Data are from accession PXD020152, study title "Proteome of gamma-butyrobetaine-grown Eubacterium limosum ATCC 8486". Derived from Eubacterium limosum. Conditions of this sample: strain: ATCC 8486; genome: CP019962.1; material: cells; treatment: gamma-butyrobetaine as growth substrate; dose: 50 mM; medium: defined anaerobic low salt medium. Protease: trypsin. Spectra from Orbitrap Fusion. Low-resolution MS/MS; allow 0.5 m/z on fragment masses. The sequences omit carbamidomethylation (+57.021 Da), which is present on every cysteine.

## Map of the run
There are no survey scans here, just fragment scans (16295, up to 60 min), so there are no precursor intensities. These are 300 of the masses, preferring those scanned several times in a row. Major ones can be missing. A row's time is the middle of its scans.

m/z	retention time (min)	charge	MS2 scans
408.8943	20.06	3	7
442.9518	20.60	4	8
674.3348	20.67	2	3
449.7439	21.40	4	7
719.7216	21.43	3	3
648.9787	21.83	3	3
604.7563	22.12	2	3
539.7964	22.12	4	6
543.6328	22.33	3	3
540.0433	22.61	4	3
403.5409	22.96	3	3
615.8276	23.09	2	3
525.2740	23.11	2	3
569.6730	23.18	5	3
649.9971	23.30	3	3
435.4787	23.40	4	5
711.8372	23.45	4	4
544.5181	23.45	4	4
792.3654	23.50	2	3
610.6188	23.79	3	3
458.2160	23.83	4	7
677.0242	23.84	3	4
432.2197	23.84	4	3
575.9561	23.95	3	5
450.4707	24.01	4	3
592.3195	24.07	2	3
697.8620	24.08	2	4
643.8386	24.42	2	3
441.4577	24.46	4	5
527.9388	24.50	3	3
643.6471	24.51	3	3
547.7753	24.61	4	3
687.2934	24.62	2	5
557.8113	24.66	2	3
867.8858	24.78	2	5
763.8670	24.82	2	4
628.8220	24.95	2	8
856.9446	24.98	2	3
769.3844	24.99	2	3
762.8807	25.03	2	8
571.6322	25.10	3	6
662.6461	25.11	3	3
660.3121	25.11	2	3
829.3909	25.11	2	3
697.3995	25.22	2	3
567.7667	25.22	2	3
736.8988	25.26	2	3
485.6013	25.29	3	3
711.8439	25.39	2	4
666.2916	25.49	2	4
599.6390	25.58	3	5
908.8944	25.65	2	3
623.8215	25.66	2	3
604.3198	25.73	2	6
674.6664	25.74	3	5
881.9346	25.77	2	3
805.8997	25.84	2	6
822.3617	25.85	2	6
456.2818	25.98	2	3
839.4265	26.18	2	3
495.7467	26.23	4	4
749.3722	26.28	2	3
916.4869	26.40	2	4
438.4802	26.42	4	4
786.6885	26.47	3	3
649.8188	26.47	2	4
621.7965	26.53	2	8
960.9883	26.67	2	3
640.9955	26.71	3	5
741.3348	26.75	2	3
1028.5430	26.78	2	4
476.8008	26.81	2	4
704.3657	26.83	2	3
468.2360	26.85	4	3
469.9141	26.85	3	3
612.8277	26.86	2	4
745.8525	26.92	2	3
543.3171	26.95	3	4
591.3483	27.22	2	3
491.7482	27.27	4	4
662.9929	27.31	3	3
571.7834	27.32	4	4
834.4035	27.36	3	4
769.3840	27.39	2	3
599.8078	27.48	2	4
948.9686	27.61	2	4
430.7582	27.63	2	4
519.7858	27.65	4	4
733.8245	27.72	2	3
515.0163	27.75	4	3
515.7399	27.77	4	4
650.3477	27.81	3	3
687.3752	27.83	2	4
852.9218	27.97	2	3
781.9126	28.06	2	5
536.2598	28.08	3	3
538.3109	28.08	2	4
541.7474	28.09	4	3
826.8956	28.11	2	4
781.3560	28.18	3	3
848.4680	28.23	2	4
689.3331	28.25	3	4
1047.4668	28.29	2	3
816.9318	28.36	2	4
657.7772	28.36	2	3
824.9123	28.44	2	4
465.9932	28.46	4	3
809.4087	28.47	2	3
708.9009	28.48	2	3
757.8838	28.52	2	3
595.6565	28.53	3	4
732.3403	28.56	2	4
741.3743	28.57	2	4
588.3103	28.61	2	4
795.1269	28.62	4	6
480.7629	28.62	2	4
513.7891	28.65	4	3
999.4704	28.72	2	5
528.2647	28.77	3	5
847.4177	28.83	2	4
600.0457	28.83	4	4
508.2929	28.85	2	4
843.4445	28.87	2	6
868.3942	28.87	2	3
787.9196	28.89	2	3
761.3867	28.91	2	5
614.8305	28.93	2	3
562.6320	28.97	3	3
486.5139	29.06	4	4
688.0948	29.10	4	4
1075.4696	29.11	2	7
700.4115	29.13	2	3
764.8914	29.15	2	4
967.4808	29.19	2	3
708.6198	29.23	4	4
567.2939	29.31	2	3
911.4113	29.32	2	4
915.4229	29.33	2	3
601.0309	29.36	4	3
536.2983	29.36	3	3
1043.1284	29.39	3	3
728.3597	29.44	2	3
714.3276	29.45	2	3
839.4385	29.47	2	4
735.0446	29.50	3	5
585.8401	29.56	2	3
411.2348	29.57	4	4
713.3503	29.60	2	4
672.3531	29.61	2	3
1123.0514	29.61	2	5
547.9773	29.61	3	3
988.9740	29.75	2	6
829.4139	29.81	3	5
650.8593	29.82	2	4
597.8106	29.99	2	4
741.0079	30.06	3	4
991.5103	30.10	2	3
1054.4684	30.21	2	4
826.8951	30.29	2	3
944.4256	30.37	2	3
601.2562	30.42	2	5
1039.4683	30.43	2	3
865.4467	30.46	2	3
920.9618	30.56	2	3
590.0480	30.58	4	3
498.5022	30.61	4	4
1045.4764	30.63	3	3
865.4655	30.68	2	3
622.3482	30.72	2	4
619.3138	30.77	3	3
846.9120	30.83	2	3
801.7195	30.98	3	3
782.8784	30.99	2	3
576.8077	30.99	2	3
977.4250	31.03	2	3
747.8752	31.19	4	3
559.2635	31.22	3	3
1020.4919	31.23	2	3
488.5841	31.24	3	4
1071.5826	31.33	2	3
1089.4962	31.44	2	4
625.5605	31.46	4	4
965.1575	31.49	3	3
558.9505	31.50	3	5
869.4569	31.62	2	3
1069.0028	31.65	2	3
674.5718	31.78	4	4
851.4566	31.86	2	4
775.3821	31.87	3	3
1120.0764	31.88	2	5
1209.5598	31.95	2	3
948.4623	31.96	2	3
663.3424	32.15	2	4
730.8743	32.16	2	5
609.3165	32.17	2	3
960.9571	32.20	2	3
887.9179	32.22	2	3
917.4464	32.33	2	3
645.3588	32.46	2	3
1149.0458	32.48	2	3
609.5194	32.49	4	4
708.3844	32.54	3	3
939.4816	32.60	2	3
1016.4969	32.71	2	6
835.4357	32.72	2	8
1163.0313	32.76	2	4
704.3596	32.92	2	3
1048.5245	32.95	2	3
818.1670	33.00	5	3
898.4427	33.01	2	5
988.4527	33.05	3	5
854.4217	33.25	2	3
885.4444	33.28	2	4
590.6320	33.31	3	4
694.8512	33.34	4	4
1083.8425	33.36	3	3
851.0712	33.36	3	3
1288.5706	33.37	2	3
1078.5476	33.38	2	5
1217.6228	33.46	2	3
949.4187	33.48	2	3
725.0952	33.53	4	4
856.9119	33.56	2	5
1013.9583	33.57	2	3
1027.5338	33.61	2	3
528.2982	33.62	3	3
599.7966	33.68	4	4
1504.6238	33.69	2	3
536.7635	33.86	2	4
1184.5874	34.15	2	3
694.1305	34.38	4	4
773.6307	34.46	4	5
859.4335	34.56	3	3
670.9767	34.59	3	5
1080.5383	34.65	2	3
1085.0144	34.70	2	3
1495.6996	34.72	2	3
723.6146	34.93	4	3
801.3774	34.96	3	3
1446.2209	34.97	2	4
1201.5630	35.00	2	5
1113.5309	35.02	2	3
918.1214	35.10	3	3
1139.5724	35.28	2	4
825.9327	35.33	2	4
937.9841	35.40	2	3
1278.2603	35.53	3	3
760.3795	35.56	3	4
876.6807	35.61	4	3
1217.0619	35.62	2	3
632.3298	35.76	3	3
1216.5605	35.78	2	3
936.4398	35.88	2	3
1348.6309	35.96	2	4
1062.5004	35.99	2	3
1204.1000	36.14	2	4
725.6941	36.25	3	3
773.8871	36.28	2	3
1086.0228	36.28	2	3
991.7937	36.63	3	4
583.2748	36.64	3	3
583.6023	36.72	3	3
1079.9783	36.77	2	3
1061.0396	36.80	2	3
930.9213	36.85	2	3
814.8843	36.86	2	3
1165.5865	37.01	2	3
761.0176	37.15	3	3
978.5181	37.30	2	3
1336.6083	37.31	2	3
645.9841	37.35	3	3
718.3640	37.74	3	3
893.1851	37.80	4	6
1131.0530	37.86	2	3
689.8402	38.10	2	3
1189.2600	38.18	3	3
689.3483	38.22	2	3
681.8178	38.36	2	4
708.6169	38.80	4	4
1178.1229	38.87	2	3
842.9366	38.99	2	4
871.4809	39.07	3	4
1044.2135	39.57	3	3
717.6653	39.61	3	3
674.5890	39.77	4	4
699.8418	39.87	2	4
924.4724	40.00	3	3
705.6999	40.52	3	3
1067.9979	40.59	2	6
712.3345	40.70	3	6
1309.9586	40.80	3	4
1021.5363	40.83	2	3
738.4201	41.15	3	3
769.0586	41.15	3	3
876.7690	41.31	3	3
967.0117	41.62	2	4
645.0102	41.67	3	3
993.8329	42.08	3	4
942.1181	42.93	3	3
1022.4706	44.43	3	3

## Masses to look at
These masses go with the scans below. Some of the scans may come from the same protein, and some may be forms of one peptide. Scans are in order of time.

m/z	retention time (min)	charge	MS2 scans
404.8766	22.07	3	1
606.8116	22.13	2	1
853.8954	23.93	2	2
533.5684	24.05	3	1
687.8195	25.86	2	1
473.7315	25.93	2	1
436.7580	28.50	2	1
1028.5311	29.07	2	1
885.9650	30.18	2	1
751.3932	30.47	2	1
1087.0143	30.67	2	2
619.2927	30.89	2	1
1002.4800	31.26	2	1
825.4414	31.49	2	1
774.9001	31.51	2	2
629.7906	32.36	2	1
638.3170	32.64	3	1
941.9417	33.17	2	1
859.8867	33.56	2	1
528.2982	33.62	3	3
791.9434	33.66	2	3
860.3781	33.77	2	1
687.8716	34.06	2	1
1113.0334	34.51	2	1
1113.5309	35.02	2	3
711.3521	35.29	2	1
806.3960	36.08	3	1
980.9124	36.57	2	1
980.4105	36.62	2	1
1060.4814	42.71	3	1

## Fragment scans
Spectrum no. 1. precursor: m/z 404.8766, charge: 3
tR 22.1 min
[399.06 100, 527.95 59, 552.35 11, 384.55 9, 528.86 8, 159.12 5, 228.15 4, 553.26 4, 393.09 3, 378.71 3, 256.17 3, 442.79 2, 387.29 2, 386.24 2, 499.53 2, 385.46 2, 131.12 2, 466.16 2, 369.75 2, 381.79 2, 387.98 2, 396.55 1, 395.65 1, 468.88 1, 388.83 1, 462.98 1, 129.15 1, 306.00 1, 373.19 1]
Interpreted peaks: 527.95 y4 | 528.86 y4 13C
Likeliest peptide: GTGLNNAGLMHK
Estimated probability: 0.85

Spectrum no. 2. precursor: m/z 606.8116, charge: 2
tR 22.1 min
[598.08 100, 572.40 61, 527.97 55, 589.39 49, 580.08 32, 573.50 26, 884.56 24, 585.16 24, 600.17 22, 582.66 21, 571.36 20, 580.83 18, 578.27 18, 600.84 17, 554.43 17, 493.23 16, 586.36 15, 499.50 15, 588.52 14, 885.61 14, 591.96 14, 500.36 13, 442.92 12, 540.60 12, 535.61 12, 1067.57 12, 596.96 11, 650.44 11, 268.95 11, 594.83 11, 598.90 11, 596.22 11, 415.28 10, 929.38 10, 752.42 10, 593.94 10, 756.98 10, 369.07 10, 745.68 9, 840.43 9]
Interpreted peaks: 527.97 y4 | 585.16 y5 | 578.27 y11^2 | 442.92 b5 | 929.38 b10 | 598.08 precursor-H2O^2
Likeliest peptide: GTGLNNAGLMHK
Estimated probability: 0.99

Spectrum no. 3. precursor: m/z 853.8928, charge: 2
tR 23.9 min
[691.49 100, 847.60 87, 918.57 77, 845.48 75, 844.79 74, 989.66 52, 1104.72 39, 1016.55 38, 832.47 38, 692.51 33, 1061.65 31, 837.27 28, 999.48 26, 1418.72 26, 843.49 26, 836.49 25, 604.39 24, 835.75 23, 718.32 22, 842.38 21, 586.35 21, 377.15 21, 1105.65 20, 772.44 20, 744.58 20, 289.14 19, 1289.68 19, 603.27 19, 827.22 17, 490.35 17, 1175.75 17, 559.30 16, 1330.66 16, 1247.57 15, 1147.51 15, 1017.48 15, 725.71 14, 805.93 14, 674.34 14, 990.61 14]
Interpreted peaks: 377.15 y3 | 490.35 y4 | 604.39 y5 | 691.49 y6 | 847.60 y8 | 918.57 y9 | 989.66 y10 | 1104.72 y11 | 1175.75 y12 | 1289.68 y13 | 1418.72 y14 | 289.14 b2 | 603.27 b5 | 718.32 b6 | 1016.55 b10 | 1330.66 b13 | 674.34 y6-NH3 | 842.38 b8-H2O | 999.48 b10-NH3 | 586.35 b5-NH3 or y5-H2O | 772.44 b7-NH3 or y7-H2O | 844.79 precursor-H2O^2 | 692.51 y6 13C | 990.61 y10 13C | 1017.48 b10 13C | 1105.65 y11 13C
Likeliest peptide: CQENADAAGVSNLTTR
Estimated probability: 0.99

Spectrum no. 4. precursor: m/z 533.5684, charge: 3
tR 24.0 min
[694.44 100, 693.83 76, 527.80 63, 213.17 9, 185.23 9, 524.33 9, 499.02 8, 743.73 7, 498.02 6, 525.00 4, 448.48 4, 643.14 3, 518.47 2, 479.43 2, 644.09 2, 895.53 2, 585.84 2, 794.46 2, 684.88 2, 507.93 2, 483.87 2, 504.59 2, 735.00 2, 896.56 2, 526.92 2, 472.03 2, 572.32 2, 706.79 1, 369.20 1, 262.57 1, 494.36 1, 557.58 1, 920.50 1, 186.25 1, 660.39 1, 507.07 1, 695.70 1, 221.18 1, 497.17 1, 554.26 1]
Interpreted peaks: 585.84 y9^2 | 643.14 y10^2 | 693.83 y11^2 | 743.73 y12^2 | 213.17 b2 | 684.88 y11-H2O^2 | 185.23 a2 | 527.80 precursor-H2O^3
Likeliest peptide: IVTDGFHCDYESR
Estimated probability: 0.99

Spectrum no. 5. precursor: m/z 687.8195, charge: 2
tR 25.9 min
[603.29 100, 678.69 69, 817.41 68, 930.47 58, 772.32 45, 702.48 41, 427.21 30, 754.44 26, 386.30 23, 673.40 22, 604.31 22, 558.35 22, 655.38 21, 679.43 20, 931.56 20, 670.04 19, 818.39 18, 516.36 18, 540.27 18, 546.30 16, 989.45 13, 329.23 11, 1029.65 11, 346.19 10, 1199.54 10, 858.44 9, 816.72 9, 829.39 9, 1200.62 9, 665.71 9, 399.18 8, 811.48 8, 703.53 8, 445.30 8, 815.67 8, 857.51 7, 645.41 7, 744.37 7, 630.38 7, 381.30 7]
Interpreted peaks: 329.23 y3 | 386.30 y4 | 546.30 y5 | 603.29 y6 | 702.48 y7 | 817.41 y8 | 930.47 y9 | 1029.65 y10 | 346.19 b3 | 445.30 b4 | 558.35 b5 | 673.40 b6 | 772.32 b7 | 829.39 b8 | 989.45 b9 | 1200.62 b12 | 427.21 b4-H2O | 540.27 b5-H2O | 655.38 b6-H2O | 754.44 b7-H2O | 811.48 b8-H2O | 645.41 a6 | 744.37 a7 | 678.69 precursor-H2O^2 | 604.31 y6 13C | 703.53 y7 13C | 818.39 y8 13C | 931.56 y9 13C
Likeliest peptide: EDTVLDVGCGPGR
Estimated probability: 0.99

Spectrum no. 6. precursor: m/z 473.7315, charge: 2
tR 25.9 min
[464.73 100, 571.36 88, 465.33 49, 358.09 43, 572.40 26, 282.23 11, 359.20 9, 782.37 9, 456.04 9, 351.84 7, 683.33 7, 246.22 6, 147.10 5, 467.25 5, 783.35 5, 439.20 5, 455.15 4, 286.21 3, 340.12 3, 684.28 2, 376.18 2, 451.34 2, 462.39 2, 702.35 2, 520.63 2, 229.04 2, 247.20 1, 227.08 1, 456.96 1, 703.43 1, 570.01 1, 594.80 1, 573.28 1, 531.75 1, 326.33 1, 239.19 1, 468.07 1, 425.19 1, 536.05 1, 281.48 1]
Interpreted peaks: 147.10 y1 | 246.22 y2 | 571.36 y5 | 286.21 y5^2 | 351.84 y6^2 | 358.09 b3-H2O | 455.15 b4-H2O | 683.33 b6-H2O | 782.37 b7-H2O | 464.73 precursor-H2O^2 | 572.40 y5 13C
Likeliest peptide: EDMPDLVK
Estimated probability: 0.99

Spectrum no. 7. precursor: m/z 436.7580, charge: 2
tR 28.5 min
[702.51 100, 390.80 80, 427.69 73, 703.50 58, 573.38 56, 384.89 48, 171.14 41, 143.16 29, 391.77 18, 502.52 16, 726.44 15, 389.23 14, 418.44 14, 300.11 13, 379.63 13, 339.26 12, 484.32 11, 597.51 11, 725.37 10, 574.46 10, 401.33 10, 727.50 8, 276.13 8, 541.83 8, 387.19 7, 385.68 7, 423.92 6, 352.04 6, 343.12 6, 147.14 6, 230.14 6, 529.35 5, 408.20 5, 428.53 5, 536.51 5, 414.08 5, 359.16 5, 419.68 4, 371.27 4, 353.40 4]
Interpreted peaks: 147.14 y1 | 276.13 y2 | 389.23 y3 | 502.52 y4 | 573.38 y5 | 702.51 y6 | 408.20 y7^2 | 171.14 b2 | 300.11 b3 | 484.32 b5 | 597.51 b6 | 726.44 b7 | 143.16 a2 | 427.69 precursor-H2O^2 | 574.46 y5 13C | 703.50 y6 13C | 727.50 b7 13C
Likeliest peptide: GLEAILEK
Estimated probability: 0.99

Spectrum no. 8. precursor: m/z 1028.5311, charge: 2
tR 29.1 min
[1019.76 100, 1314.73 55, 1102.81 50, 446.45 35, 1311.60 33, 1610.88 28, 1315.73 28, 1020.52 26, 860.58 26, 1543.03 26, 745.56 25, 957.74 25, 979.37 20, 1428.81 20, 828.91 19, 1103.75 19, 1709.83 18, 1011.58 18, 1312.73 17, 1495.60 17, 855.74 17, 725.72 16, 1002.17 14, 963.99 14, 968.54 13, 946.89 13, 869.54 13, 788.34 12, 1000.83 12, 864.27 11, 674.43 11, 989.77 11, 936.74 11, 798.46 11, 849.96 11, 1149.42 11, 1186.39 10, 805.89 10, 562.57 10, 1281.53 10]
Interpreted peaks: 446.45 y4 | 674.43 y6 | 745.56 y7 | 860.58 y8 | 1102.81 y10 | 1314.73 y12 | 1428.81 y13 | 1543.03 y14 | 828.91 y15^2 | 864.27 y16^2 | 963.99 y18^2 | 1311.60 b12 | 1495.60 b14 | 1610.88 b15 | 1709.83 b16 | 1019.76 precursor-H2O^2 | 1103.75 y10 13C | 1312.73 b12 13C | 1315.73 y12 13C
Likeliest peptide: ESIALNNPDKNDALDVLSK
Estimated probability: 0.99

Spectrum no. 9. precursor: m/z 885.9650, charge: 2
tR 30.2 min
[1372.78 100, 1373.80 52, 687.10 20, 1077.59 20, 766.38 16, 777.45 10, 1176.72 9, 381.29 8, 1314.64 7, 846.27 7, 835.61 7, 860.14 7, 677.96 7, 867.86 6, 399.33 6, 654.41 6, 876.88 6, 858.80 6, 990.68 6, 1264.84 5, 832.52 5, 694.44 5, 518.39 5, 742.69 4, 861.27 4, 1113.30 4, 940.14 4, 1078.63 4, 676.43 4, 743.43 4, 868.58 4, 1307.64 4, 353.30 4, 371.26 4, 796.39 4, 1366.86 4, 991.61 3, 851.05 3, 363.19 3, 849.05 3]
Interpreted peaks: 518.39 y4 | 777.45 y7 | 990.68 y9 | 1077.59 y10 | 1176.72 y11 | 1372.78 y13 | 687.10 y13^2 | 743.43 y14^2 | 835.61 y16^2 | 399.33 b4 | 694.44 b7 | 1366.86 b14 | 677.96 y13-H2O^2 | 381.29 b4-H2O | 676.43 b7-H2O | 371.26 a4 | 991.61 y9 13C | 1078.63 y10 13C | 1373.80 y13 13C
Likeliest peptide: TPSIPVVSNVSGDIETR
Estimated probability: 0.99

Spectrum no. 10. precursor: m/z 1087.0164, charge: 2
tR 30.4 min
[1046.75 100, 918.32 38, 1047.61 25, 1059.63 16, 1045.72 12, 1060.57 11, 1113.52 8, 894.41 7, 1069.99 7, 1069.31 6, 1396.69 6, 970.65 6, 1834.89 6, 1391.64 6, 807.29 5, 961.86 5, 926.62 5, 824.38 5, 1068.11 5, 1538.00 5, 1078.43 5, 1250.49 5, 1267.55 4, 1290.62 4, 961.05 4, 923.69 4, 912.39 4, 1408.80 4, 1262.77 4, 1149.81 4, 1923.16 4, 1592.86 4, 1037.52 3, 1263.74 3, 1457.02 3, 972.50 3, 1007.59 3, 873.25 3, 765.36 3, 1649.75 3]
Interpreted peaks: 765.36 y7 | 894.41 y8 | 1007.59 y9 | 1250.49 y11 | 824.38 b7 | 923.69 b8 | 1408.80 b12 | 1538.00 b13 | 807.29 b7-NH3 | 1149.81 b10-NH3 | 1262.77 b11-NH3 | 1391.64 b12-NH3 | 1649.75 b14-NH3 | 1834.89 b16-NH3 | 1263.74 b11-NH3 13C
Likeliest peptide: QRPTVEIVENLEEENASTD
Estimated probability: 0.90

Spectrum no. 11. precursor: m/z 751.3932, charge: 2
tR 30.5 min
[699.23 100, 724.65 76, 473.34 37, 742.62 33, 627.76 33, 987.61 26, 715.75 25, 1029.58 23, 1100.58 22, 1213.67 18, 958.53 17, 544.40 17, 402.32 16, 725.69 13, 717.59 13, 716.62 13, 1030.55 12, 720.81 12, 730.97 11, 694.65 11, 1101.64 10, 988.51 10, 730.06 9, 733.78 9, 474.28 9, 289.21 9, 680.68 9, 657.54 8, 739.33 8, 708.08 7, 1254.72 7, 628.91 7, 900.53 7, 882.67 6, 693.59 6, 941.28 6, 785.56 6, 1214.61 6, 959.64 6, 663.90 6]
Interpreted peaks: 289.21 y2 | 473.34 y4 | 544.40 y5 | 657.54 y6 | 785.56 y7 | 900.53 y8 | 987.61 y9 | 680.68 y12^2 | 958.53 b9 | 1029.58 b10 | 1213.67 b12 | 882.67 y8-H2O | 402.32 y3 or b4 | 1100.58 b11 or y10 | 742.62 precursor-H2O^2 | 474.28 y4 13C | 959.64 b9 13C | 988.51 y9 13C | 1030.55 b10 13C | 1214.61 b12 13C
Likeliest peptide: AAMQLSDQLAALNR
Estimated probability: 0.99

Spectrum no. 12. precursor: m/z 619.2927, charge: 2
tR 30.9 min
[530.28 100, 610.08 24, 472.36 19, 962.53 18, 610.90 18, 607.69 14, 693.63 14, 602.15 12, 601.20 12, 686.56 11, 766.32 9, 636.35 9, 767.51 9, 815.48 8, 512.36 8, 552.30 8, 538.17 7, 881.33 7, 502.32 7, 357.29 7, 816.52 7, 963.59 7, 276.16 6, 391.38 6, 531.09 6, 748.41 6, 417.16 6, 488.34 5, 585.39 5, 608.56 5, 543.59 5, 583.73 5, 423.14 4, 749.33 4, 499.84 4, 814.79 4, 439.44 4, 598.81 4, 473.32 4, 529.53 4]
Interpreted peaks: 357.29 y3 | 472.36 y4 | 585.39 y5 | 686.56 y6 | 815.48 y7 | 962.53 y8 | 276.16 b2 | 423.14 b3 | 552.30 b4 | 766.32 b6 | 881.33 b7 | 748.41 b6-H2O | 610.08 precursor-H2O^2 | 473.32 y4 13C | 963.59 y8 13C
Likeliest peptide: DCFETLDPLK
Estimated probability: 0.99

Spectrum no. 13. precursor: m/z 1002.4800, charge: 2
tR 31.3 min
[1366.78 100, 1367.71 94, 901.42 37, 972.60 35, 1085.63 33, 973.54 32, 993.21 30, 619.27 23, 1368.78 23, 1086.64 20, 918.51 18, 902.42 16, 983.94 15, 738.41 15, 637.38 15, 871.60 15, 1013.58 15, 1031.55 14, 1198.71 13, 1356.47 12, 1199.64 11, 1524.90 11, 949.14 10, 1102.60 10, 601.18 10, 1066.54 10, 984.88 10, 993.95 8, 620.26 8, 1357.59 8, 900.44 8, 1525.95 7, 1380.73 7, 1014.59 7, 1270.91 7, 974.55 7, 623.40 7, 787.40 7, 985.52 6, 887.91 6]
Interpreted peaks: 623.40 y5 | 738.41 y6 | 901.42 y7 | 972.60 y8 | 1085.63 y9 | 1198.71 y10 | 1366.78 y12 | 1524.90 y14 | 637.38 b6 | 918.51 b9 | 1031.55 b10 | 1102.60 b11 | 1380.73 b13 | 619.27 b6-H2O | 787.40 b8-H2O | 900.44 b9-H2O | 1013.58 b10-H2O | 993.21 precursor-H2O^2 | 620.26 b6-H2O 13C | 902.42 y7 13C | 1086.64 y9 13C | 1199.64 y10 13C | 1367.71 y12 13C | 1525.95 y14 13C
Likeliest peptide: FDTDGTPALLAYDGQQYK with an M+1 precursor
Estimated probability: 0.90

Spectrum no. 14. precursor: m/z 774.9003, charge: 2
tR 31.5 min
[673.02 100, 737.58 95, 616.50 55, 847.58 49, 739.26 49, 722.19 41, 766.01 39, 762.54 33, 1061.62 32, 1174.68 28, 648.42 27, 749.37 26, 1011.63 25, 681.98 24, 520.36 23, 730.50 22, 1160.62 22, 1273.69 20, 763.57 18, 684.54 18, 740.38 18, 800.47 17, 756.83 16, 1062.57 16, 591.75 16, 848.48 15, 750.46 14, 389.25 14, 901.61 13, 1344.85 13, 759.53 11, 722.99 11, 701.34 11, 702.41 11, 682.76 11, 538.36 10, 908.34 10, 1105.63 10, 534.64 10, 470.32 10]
Interpreted peaks: 389.25 y3 | 520.36 y4 | 648.42 y5 | 847.58 y7 | 1061.62 y9 | 1174.68 y10 | 681.98 y12^2 | 901.61 b9 | 1160.62 b11 | 1273.69 b12 | 759.53 y6-NH3 | 1344.85 y12-H2O | 673.02 y12-H2O^2 | 470.32 b5-H2O | 1011.63 b10-H2O | 766.01 precursor-H2O^2 | 848.48 y7 13C | 1062.57 y9 13C
Likeliest peptide: SVTSLDVAQQMLEK
Estimated probability: 0.99

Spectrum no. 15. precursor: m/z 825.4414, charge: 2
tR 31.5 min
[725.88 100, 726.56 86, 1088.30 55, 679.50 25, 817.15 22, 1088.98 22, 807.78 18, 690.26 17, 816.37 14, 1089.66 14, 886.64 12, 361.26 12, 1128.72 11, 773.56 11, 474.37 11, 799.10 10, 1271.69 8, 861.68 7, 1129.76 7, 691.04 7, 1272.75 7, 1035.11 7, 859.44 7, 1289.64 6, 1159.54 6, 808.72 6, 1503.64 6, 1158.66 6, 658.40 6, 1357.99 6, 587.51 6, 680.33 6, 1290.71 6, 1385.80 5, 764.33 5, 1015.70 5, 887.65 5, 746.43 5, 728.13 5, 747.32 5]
Interpreted peaks: 361.26 y3 | 474.37 y4 | 587.51 y5 | 658.40 y6 | 773.56 y7 | 886.64 y8 | 1128.72 y10 | 679.50 y12^2 | 764.33 b6 | 1289.64 b11 | 746.43 b6-H2O | 859.44 b7-H2O | 1158.66 b10-H2O | 1159.54 b10-NH3 | 1271.69 b11-H2O | 1385.80 b12-NH3 | 816.37 precursor-H2O^2 | 887.65 y8 13C | 1129.76 y10 13C | 1290.71 b11 13C
Likeliest peptide: EYTQNQLDALIITK
Estimated probability: 0.99

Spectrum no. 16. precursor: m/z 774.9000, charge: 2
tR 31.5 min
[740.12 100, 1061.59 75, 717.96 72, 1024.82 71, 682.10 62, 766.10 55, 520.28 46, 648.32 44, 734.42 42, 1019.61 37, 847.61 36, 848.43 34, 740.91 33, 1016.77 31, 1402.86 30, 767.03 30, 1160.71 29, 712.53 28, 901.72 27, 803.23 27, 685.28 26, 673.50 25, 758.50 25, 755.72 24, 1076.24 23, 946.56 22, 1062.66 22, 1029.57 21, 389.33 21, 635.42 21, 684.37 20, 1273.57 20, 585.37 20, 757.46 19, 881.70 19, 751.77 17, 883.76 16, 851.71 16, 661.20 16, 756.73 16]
Same precursor as scan 14 and at about the same time. Shared peaks include scan 14's b11, b12, y3, y4, y5, y7, y9 and y12^2.
Interpreted peaks: 389.33 y3 | 520.28 y4 | 648.32 y5 | 847.61 y7 | 946.56 y8 | 1061.59 y9 | 682.10 y12^2 | 901.72 b9 | 1029.57 b10 | 1160.71 b11 | 1273.57 b12 | 1402.86 b13 | 758.50 y6-H2O | 585.37 b6-H2O | 684.37 b7-H2O | 755.72 b8-H2O | 883.76 b9-H2O | 766.10 precursor-H2O^2 | 1062.66 y9 13C
Likeliest peptide: SVTSLDVAQQMLEK
Estimated probability: 0.99

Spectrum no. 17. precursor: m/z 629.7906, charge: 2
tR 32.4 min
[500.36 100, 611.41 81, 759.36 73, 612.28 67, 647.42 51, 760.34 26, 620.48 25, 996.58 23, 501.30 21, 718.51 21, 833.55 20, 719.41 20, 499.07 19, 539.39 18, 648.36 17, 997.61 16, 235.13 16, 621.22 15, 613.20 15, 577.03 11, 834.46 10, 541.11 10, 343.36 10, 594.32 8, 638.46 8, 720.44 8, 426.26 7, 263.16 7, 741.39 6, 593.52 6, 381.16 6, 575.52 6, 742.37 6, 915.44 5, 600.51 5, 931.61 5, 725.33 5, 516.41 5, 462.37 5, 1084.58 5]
Interpreted peaks: 500.36 y4 | 647.42 y5 | 718.51 y6 | 833.55 y7 | 996.58 y8 | 499.07 y8^2 | 263.16 b2 | 426.26 b3 | 541.11 b4 | 759.36 b6 | 1084.58 b9 | 594.32 b5-H2O | 741.39 b6-H2O | 235.13 a2 | 501.30 y4 13C | 648.36 y5 13C | 760.34 b6 13C | 834.46 y7 13C | 997.61 y8 13C
Likeliest peptide: DFYDAFPEVR
Estimated probability: 0.99

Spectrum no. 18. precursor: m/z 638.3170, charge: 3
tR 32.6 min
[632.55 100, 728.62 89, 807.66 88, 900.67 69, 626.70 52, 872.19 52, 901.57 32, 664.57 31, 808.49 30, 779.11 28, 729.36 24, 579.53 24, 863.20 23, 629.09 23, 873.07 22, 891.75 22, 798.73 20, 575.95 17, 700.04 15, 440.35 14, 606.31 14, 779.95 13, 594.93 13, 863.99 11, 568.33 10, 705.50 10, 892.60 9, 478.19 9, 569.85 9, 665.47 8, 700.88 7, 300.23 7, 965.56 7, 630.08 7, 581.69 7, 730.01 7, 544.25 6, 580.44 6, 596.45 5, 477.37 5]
Interpreted peaks: 477.37 y4 | 606.31 y5 | 705.50 y6 | 478.19 y8^2 | 544.25 y9^2 | 579.53 y10^2 | 629.09 y11^2 | 664.57 y12^2 | 700.04 y13^2 | 728.62 y14^2 | 779.11 y15^2 | 807.66 y16^2 | 872.19 y17^2 | 581.69 y17^3 | 900.67 y18^2 | 440.35 b5-H2O | 568.33 b7-H2O | 798.73 b16^2 or y16-H2O^2 | 632.55 precursor-H2O^3
Likeliest peptide: LGEGTGAAVAMHLVECAAR
Estimated probability: 0.99

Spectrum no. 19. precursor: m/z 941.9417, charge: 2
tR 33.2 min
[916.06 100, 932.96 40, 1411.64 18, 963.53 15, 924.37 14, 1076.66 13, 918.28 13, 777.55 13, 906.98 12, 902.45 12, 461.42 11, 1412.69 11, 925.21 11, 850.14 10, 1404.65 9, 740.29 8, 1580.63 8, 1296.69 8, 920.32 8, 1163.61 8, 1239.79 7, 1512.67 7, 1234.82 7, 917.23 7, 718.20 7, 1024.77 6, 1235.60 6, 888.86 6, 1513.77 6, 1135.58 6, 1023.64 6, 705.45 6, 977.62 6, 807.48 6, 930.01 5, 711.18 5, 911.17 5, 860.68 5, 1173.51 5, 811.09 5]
Interpreted peaks: 461.42 y4 | 705.45 y6 | 963.53 y8 | 1076.66 y9 | 1239.79 y10 | 1296.69 y11 | 1411.64 y12 | 1512.67 y13 | 850.14 y15^2 | 807.48 b8 | 920.32 b9 | 902.45 b9-H2O | 1404.65 b13-H2O | 932.96 precursor-H2O^2 | 1412.69 y12 13C | 1513.77 y13 13C
Likeliest peptide: ALGETN[Deamidated]GYIEEMIEGQK
Estimated probability: 0.99

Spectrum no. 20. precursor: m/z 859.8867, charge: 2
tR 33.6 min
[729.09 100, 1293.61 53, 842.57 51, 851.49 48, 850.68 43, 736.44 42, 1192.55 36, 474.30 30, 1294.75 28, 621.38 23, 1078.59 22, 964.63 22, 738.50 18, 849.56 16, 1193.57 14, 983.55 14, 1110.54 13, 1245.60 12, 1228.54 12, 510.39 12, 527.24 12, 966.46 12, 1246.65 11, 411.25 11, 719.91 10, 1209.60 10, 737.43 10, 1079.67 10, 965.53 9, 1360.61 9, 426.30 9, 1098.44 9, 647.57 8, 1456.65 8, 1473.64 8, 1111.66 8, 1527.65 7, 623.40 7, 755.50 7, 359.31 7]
Interpreted peaks: 359.31 y3 | 474.30 y4 | 621.38 y5 | 736.44 y6 | 849.56 y7 | 964.63 y8 | 1078.59 y9 | 1192.55 y10 | 1293.61 y11 | 647.57 y11^2 | 729.09 y12^2 | 426.30 b3 | 527.24 b4 | 755.50 b6 | 983.55 b8 | 1098.44 b9 | 1245.60 b10 | 1360.61 b11 | 1473.64 b12 | 719.91 y12-H2O^2 | 623.40 b5-H2O | 966.46 b8-NH3 | 1228.54 b10-NH3 | 1527.65 b13-NH3 | 1456.65 y12 or b12-NH3 | 850.68 precursor-H2O^2 | 965.53 y8 13C | 1079.67 y9 13C | 1193.57 y10 13C | 1246.65 b10 13C | 1294.75 y11 13C
Likeliest peptide: DFYTNNDLDFDLAR
Estimated probability: 0.99

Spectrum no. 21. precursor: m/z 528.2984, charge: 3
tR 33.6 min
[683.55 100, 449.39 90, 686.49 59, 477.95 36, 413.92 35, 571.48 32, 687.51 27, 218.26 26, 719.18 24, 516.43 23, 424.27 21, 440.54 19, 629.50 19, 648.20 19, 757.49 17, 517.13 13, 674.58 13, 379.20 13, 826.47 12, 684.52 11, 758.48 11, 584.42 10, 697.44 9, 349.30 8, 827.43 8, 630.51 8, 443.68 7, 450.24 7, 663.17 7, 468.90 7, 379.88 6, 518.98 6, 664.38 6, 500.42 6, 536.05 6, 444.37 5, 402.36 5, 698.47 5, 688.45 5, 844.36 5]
Interpreted peaks: 218.26 y2 | 402.36 y4 | 516.43 y5 | 629.50 y6 | 686.49 y7 | 757.49 y8 | 379.20 y8^2 | 443.68 y9^2 | 500.42 y10^2 | 536.05 y11^2 | 571.48 y12^2 | 584.42 b6 | 697.44 b7 | 349.30 b7^2 | 826.47 b8 | 413.92 b8^2 | 449.39 b9^2 | 477.95 b10^2 | 648.20 b13^2 | 683.55 b14^2 | 719.18 b15^2 | 424.27 b4-H2O | 440.54 b9-H2O^2 | 468.90 b10-H2O^2 | 674.58 b14-H2O^2 | 630.51 y6 13C | 687.51 y7 13C | 698.47 b7 13C | 758.48 y8 13C | 827.43 b8 13C
Likeliest peptide: EQAIAALEAGINIAAK
Estimated probability: 0.99

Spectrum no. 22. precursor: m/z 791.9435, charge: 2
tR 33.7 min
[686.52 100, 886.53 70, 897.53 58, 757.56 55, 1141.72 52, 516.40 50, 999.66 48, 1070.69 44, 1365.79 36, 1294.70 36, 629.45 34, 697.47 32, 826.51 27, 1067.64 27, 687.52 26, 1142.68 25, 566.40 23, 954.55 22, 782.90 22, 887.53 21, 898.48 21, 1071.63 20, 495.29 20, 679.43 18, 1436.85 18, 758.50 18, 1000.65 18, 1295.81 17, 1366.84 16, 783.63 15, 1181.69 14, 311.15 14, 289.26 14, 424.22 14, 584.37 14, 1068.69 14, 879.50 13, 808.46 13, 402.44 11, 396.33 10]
The same neutral mass as scan 21, at another charge and at about the same time. The peaks in common include that scan's b6, b7, b8, y4, y5, y6, y7 and y8.
Interpreted peaks: 289.26 y3 | 402.44 y4 | 516.40 y5 | 629.45 y6 | 686.52 y7 | 757.56 y8 | 886.53 y9 | 999.66 y10 | 1070.69 y11 | 1141.72 y12 | 584.37 b6 | 697.47 b7 | 826.51 b8 | 897.53 b9 | 954.55 b10 | 1067.64 b11 | 1181.69 b12 | 1294.70 b13 | 1365.79 b14 | 1436.85 b15 | 311.15 b3-H2O | 424.22 b4-H2O | 495.29 b5-H2O | 566.40 b6-H2O | 679.43 b7-H2O | 808.46 b8-H2O | 879.50 b9-H2O | 782.90 precursor-H2O^2 | 687.52 y7 13C | 758.50 y8 13C | 887.53 y9 13C | 898.48 b9 13C | 1000.65 y10 13C | 1068.69 b11 13C | 1071.63 y11 13C | 1142.68 y12 13C | 1295.81 b13 13C | 1366.84 b14 13C
Likeliest peptide: EQAIAALEAGINIAAK
Estimated probability: 0.99

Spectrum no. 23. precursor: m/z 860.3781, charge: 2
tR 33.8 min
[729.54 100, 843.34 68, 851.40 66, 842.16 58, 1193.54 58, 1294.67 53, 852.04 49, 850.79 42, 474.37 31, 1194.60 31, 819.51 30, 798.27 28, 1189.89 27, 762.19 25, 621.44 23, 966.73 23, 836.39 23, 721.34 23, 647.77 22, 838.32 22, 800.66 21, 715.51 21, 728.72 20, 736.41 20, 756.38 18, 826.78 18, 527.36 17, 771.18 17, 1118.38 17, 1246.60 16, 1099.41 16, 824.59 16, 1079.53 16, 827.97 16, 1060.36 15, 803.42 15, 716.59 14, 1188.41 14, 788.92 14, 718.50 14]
Interpreted peaks: 474.37 y4 | 621.44 y5 | 736.41 y6 | 1193.54 y10 | 1294.67 y11 | 729.54 y12^2 | 527.36 b4 | 756.38 b6 | 1099.41 b9 | 1246.60 b10 | 718.50 y6-H2O | 851.40 precursor-H2O^2 | 1194.60 y10 13C
Likeliest peptide: DFYTDNDLDFDLAR
Estimated probability: 0.98

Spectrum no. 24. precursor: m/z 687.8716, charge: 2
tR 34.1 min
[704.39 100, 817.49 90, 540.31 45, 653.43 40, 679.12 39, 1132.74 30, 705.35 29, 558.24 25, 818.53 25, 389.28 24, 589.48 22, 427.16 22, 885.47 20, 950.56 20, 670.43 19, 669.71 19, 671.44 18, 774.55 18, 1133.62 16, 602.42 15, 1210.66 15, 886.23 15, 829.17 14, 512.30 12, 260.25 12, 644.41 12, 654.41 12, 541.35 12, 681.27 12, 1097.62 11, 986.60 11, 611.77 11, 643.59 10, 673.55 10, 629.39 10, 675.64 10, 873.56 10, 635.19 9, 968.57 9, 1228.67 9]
Interpreted peaks: 260.25 y2 | 389.28 y3 | 589.48 y5 | 704.39 y6 | 817.49 y7 | 1132.74 y10 | 558.24 b5 | 671.44 b6 | 986.60 b9 | 1228.67 b11 | 427.16 b4-H2O | 540.31 b5-H2O | 653.43 b6-H2O | 968.57 b9-H2O | 1097.62 b10-H2O | 1210.66 b11-H2O | 679.12 precursor-H2O^2 | 541.35 b5-H2O 13C | 654.41 b6-H2O 13C | 705.35 y6 13C | 818.53 y7 13C | 1133.62 y10 13C
Likeliest peptide: ELSDLLDTVEIK
Estimated probability: 0.99

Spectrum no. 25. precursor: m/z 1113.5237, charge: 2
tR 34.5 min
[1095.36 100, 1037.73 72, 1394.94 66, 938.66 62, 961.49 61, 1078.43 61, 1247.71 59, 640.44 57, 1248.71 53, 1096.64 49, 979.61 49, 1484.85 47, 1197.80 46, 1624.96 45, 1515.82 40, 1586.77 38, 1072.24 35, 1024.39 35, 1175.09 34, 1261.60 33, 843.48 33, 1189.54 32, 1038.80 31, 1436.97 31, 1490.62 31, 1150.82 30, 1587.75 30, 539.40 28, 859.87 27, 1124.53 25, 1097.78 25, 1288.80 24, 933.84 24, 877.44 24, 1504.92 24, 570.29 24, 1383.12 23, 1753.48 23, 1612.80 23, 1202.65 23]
Interpreted peaks: 640.44 y6 | 938.66 y9 | 1037.73 y10 | 1150.82 y11 | 1247.71 y12 | 1394.94 y13 | 1624.96 y15 | 877.44 y16^2 | 979.61 b8 | 1189.54 b10 | 1288.80 b11 | 1515.82 b13 | 1586.77 b14 | 961.49 b8-H2O | 1038.80 y10 13C | 1248.71 y12 13C | 1587.75 b14 13C
Likeliest peptide: EITEEDDFPIVNLASGEYGK
Estimated probability: 0.90

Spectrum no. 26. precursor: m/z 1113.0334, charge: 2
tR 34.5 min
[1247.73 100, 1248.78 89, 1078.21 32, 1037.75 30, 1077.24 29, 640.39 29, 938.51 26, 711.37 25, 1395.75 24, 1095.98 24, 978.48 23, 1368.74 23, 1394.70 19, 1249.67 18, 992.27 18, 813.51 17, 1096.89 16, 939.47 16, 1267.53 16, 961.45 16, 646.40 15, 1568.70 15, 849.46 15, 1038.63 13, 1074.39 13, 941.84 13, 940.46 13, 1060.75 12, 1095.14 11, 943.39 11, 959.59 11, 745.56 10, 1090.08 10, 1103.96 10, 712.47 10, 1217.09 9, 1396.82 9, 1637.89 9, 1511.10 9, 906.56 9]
Interpreted peaks: 640.39 y6 | 711.37 y7 | 938.51 y9 | 1037.75 y10 | 1247.73 y12 | 1394.70 y13 | 992.27 y18^2 | 978.48 b8 | 813.51 b7-H2O | 961.45 b8-NH3 | 1103.96 precursor-H2O^2 | 712.47 y7 13C | 939.47 y9 13C | 1038.63 y10 13C | 1248.78 y12 13C
Likeliest peptide: EITEENDFPIVNLASGEYGK
Estimated probability: 0.90

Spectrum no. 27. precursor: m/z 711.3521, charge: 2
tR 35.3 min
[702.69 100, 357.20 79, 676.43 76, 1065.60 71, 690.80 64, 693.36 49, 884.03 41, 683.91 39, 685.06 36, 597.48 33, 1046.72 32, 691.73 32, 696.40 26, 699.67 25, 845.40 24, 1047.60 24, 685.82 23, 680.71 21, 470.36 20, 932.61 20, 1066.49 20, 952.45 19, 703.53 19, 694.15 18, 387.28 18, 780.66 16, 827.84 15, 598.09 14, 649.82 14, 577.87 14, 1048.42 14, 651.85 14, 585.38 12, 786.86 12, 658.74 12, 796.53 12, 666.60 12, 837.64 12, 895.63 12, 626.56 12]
Interpreted peaks: 357.20 y3 | 470.36 y4 | 585.38 y5 | 845.40 y7 | 932.61 y8 | 1046.72 y9 | 597.48 y10^2 | 952.45 b8 | 1065.60 b9 | 696.40 y6-H2O | 702.69 precursor-H2O^2 | 1066.49 b9 13C
Likeliest peptide: DLFNSMEDLPIK
Estimated probability: 0.99

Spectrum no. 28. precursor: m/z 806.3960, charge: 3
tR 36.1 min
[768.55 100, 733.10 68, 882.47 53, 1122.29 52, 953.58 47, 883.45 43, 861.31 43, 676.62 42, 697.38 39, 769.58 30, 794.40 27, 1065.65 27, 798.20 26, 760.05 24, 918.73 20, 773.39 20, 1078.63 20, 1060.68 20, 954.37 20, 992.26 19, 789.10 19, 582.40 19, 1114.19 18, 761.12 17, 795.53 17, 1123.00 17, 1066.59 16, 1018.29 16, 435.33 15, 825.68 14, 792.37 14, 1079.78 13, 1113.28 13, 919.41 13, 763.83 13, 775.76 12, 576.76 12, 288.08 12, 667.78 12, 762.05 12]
Interpreted peaks: 435.33 y3 | 582.40 y4 | 697.38 y5 | 882.47 y7 | 953.58 y8 | 1066.59 y9 | 773.39 b7 | 576.76 b11^2 | 676.62 b13^2 | 733.10 b14^2 | 825.68 b16^2 | 861.31 b17^2 | 918.73 b18^2 | 992.26 b19^2 | 1065.65 b20^2 | 1122.29 b21^2 | 1113.28 b21-H2O^2 | 768.55 y6 or b15^2
Likeliest peptide: LNATDEEVHAAAELANADFFIR
Estimated probability: 0.99

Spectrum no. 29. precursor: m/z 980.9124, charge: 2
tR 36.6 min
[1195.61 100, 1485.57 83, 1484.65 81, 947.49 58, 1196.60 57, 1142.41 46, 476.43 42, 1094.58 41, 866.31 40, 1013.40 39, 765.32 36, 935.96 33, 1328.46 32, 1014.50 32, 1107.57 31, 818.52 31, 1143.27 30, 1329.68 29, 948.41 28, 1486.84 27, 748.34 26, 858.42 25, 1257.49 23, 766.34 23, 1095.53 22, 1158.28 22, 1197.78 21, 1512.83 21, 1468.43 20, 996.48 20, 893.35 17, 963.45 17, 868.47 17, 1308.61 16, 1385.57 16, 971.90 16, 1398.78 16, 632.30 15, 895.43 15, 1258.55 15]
Interpreted peaks: 476.43 y5 | 632.30 y7 | 818.52 y9 | 947.49 y10 | 1094.58 y11 | 1195.61 y12 | 1308.61 y13 | 765.32 b6 | 866.31 b7 | 1013.40 b8 | 1142.41 b9 | 1257.49 b10 | 1328.46 b11 | 1385.57 b12 | 1484.65 b13 | 748.34 b6-NH3 | 996.48 b8-NH3 | 948.41 y10 13C | 1014.50 b8 13C | 1095.53 y11 13C | 1143.27 b9 13C | 1196.60 y12 13C | 1258.55 b10 13C | 1485.57 b13 13C
Likeliest peptide: CMNDMLTFEDAGVTN[Deamidated]GLA with an M+1 precursor
Estimated probability: 0.70

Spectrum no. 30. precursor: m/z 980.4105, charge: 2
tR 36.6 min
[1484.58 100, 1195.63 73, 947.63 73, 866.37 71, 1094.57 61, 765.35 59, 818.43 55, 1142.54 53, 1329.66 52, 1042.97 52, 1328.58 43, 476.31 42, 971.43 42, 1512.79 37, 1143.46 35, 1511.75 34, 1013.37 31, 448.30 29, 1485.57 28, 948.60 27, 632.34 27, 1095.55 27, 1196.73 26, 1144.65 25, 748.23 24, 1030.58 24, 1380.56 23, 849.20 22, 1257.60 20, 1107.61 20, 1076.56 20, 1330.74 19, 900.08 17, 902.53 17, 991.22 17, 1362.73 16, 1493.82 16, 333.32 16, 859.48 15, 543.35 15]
Interpreted peaks: 476.31 y5 | 632.34 y7 | 818.43 y9 | 947.63 y10 | 1094.57 y11 | 1195.63 y12 | 765.35 b6 | 866.37 b7 | 1013.37 b8 | 1142.54 b9 | 1257.60 b10 | 1328.58 b11 | 1484.58 b13 | 1076.56 y11-H2O | 748.23 b6-NH3 | 971.43 precursor-H2O^2 | 948.60 y10 13C | 1095.55 y11 13C | 1143.46 b9 13C | 1196.73 y12 13C | 1485.57 b13 13C
Likeliest peptide: CMNDMLTFEDAGVTN[Deamidated]GLA
Estimated probability: 0.85

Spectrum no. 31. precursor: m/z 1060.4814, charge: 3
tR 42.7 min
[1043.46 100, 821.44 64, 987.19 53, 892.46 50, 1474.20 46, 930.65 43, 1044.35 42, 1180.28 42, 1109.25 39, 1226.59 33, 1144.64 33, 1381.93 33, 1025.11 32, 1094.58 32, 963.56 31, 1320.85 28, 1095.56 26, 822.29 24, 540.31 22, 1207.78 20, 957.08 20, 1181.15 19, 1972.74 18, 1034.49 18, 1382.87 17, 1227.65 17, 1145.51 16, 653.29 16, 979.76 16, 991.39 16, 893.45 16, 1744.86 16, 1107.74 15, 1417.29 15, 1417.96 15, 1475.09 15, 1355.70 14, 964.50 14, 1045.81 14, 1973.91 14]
Interpreted peaks: 821.44 y7 | 892.46 y8 | 963.56 y9 | 1094.58 y10 | 1207.78 y11 | 540.31 b5 | 653.29 b6 | 1226.59 b11 | 1355.70 b12 | 1744.86 b15 | 930.65 b16^2 | 987.19 b17^2 | 1043.46 b18^2 | 1109.25 b19^2 | 1144.64 b20^2 | 1180.28 b21^2 | 1381.93 b24^2 | 1417.29 b25^2 | 1034.49 b18-H2O^2 | 1320.85 y23^2 or y12 | 822.29 y7 13C | 893.45 y8 13C | 964.50 y9 13C | 1095.56 y10 13C | 1227.65 b11 13C
Likeliest peptide: IDPDVIDEDDVEM[Oxidation]LEDLIMAACNEALSK
Estimated probability: 0.90

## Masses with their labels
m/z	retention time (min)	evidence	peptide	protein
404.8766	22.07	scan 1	GTGLNNAGLMHK	cobT
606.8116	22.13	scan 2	GTGLNNAGLMHK	cobT
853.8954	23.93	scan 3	CQENADAAGVSNLTTR	Methyltransferase domain-containing protein (A0AAC9QTH9)
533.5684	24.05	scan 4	IVTDGFHCDYESR	Methyltransferase domain-containing protein (A0AAC9QTH9)
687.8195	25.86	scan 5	EDTVLDVGCGPGR	Methyltransferase domain-containing protein (A0AAC9QTH9)
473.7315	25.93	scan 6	EDMPDLVK	cobT
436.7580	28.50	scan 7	GLEAILEK	secG
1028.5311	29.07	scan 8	ESIALNNPDKNDALDVLSK	cobT
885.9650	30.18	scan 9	TPSIPVVSNVSGDIETR	Malonyl CoA-acyl carrier protein transacylase (A0AAC9W453)
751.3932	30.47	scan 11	AAMQLSDQLAALNR	yaaA
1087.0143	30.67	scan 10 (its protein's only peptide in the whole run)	QRPTVEIVENLEEENASTD	Uncharacterized protein (A0AAC9W2W0) (rests on one peptide)
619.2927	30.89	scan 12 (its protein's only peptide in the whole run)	DCFETLDPLK	TetR family transcriptional regulator (A0AAC9W352) (rests on one peptide)
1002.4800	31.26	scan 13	FDTDGTPALLAYDGQQYK with an M+1 precursor	yaaA
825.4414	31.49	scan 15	EYTQNQLDALIITK	Methyltransferase domain-containing protein (A0AAC9QTH9)
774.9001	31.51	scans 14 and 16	SVTSLDVAQQMLEK	Methyltransferase domain-containing protein (A0AAC9QTH9)
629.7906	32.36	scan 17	DFYDAFPEVR	Malonyl CoA-acyl carrier protein transacylase (A0AAC9W453)
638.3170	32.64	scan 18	LGEGTGAAVAMHLVECAAR	cobT
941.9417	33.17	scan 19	ALGETN[Deamidated]GYIEEMIEGQK	Multidrug ABC transporter ATP-binding protein (A0AAC9QRK6)
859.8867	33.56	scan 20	DFYTNNDLDFDLAR	Malonyl CoA-acyl carrier protein transacylase (A0AAC9W453)
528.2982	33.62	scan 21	EQAIAALEAGINIAAK	cobT
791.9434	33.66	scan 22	EQAIAALEAGINIAAK	cobT
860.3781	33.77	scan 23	DFYTDNDLDFDLAR	Malonyl CoA-acyl carrier protein transacylase (A0AAC9W453) (or a close relative)
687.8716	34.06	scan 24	ELSDLLDTVEIK	Malonyl CoA-acyl carrier protein transacylase (A0AAC9W453)
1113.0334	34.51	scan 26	EITEENDFPIVNLASGEYGK	a variant or close relative of yaaA
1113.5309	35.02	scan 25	EITEEDDFPIVNLASGEYGK	yaaA
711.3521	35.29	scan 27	DLFNSMEDLPIK	Multidrug ABC transporter ATP-binding protein (A0AAC9QRK6)
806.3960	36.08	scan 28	LNATDEEVHAAAELANADFFIR	Multidrug ABC transporter ATP-binding protein (A0AAC9QRK6)
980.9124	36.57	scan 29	CMNDMLTFEDAGVTN[Deamidated]GLA with an M+1 precursor (uncertain)	cobT, if the peptide is right
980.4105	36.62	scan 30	CMNDMLTFEDAGVTN[Deamidated]GLA	cobT
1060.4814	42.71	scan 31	IDPDVIDEDDVEM[Oxidation]LEDLIMAACNEALSK	Nucleoid-associated protein B2M23_11715 (A0A0U3FEL4)

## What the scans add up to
- Scans 1, 2, 6, 8, 18, 21, 22 and 30: 6 peptides of Nicotinate-nucleotide--dimethylbenzimidazole phosphoribosyltransferase (cobT, A0AAC9QSG4). These scans cover residues 120-127, 152-167, 209-220, 226-244 and 322-358 of its 358 residues. Scan 29 may belong here too.
- Scans 3, 4, 5, 14, 15 and 16: 5 peptides of Methyltransferase domain-containing protein (B2M23_06905, A0AAC9QTH9). These scans cover residues 47-73, 84-113 and 210-222 of its 279 residues.
- Scans 9, 17, 20, 23 and 24: 5 peptides of Malonyl CoA-acyl carrier protein transacylase (B2M23_15225, A0AAC9W453). These scans cover residues 20-43 and 207-235 of its 305 residues. 1 of the peptides could also come from a close relative.
- Scans 11, 13, 25 and 26: 4 peptides of UPF0246 protein PTZ04_15575 (yaaA, A0ABT5URV1) or of its close relatives.
- Scans 19, 27 and 28: 3 peptides of Multidrug ABC transporter ATP-binding protein (B2M23_02360, A0AAC9QRK6). These scans cover residues 115-126, 211-227 and 487-508 of its 627 residues.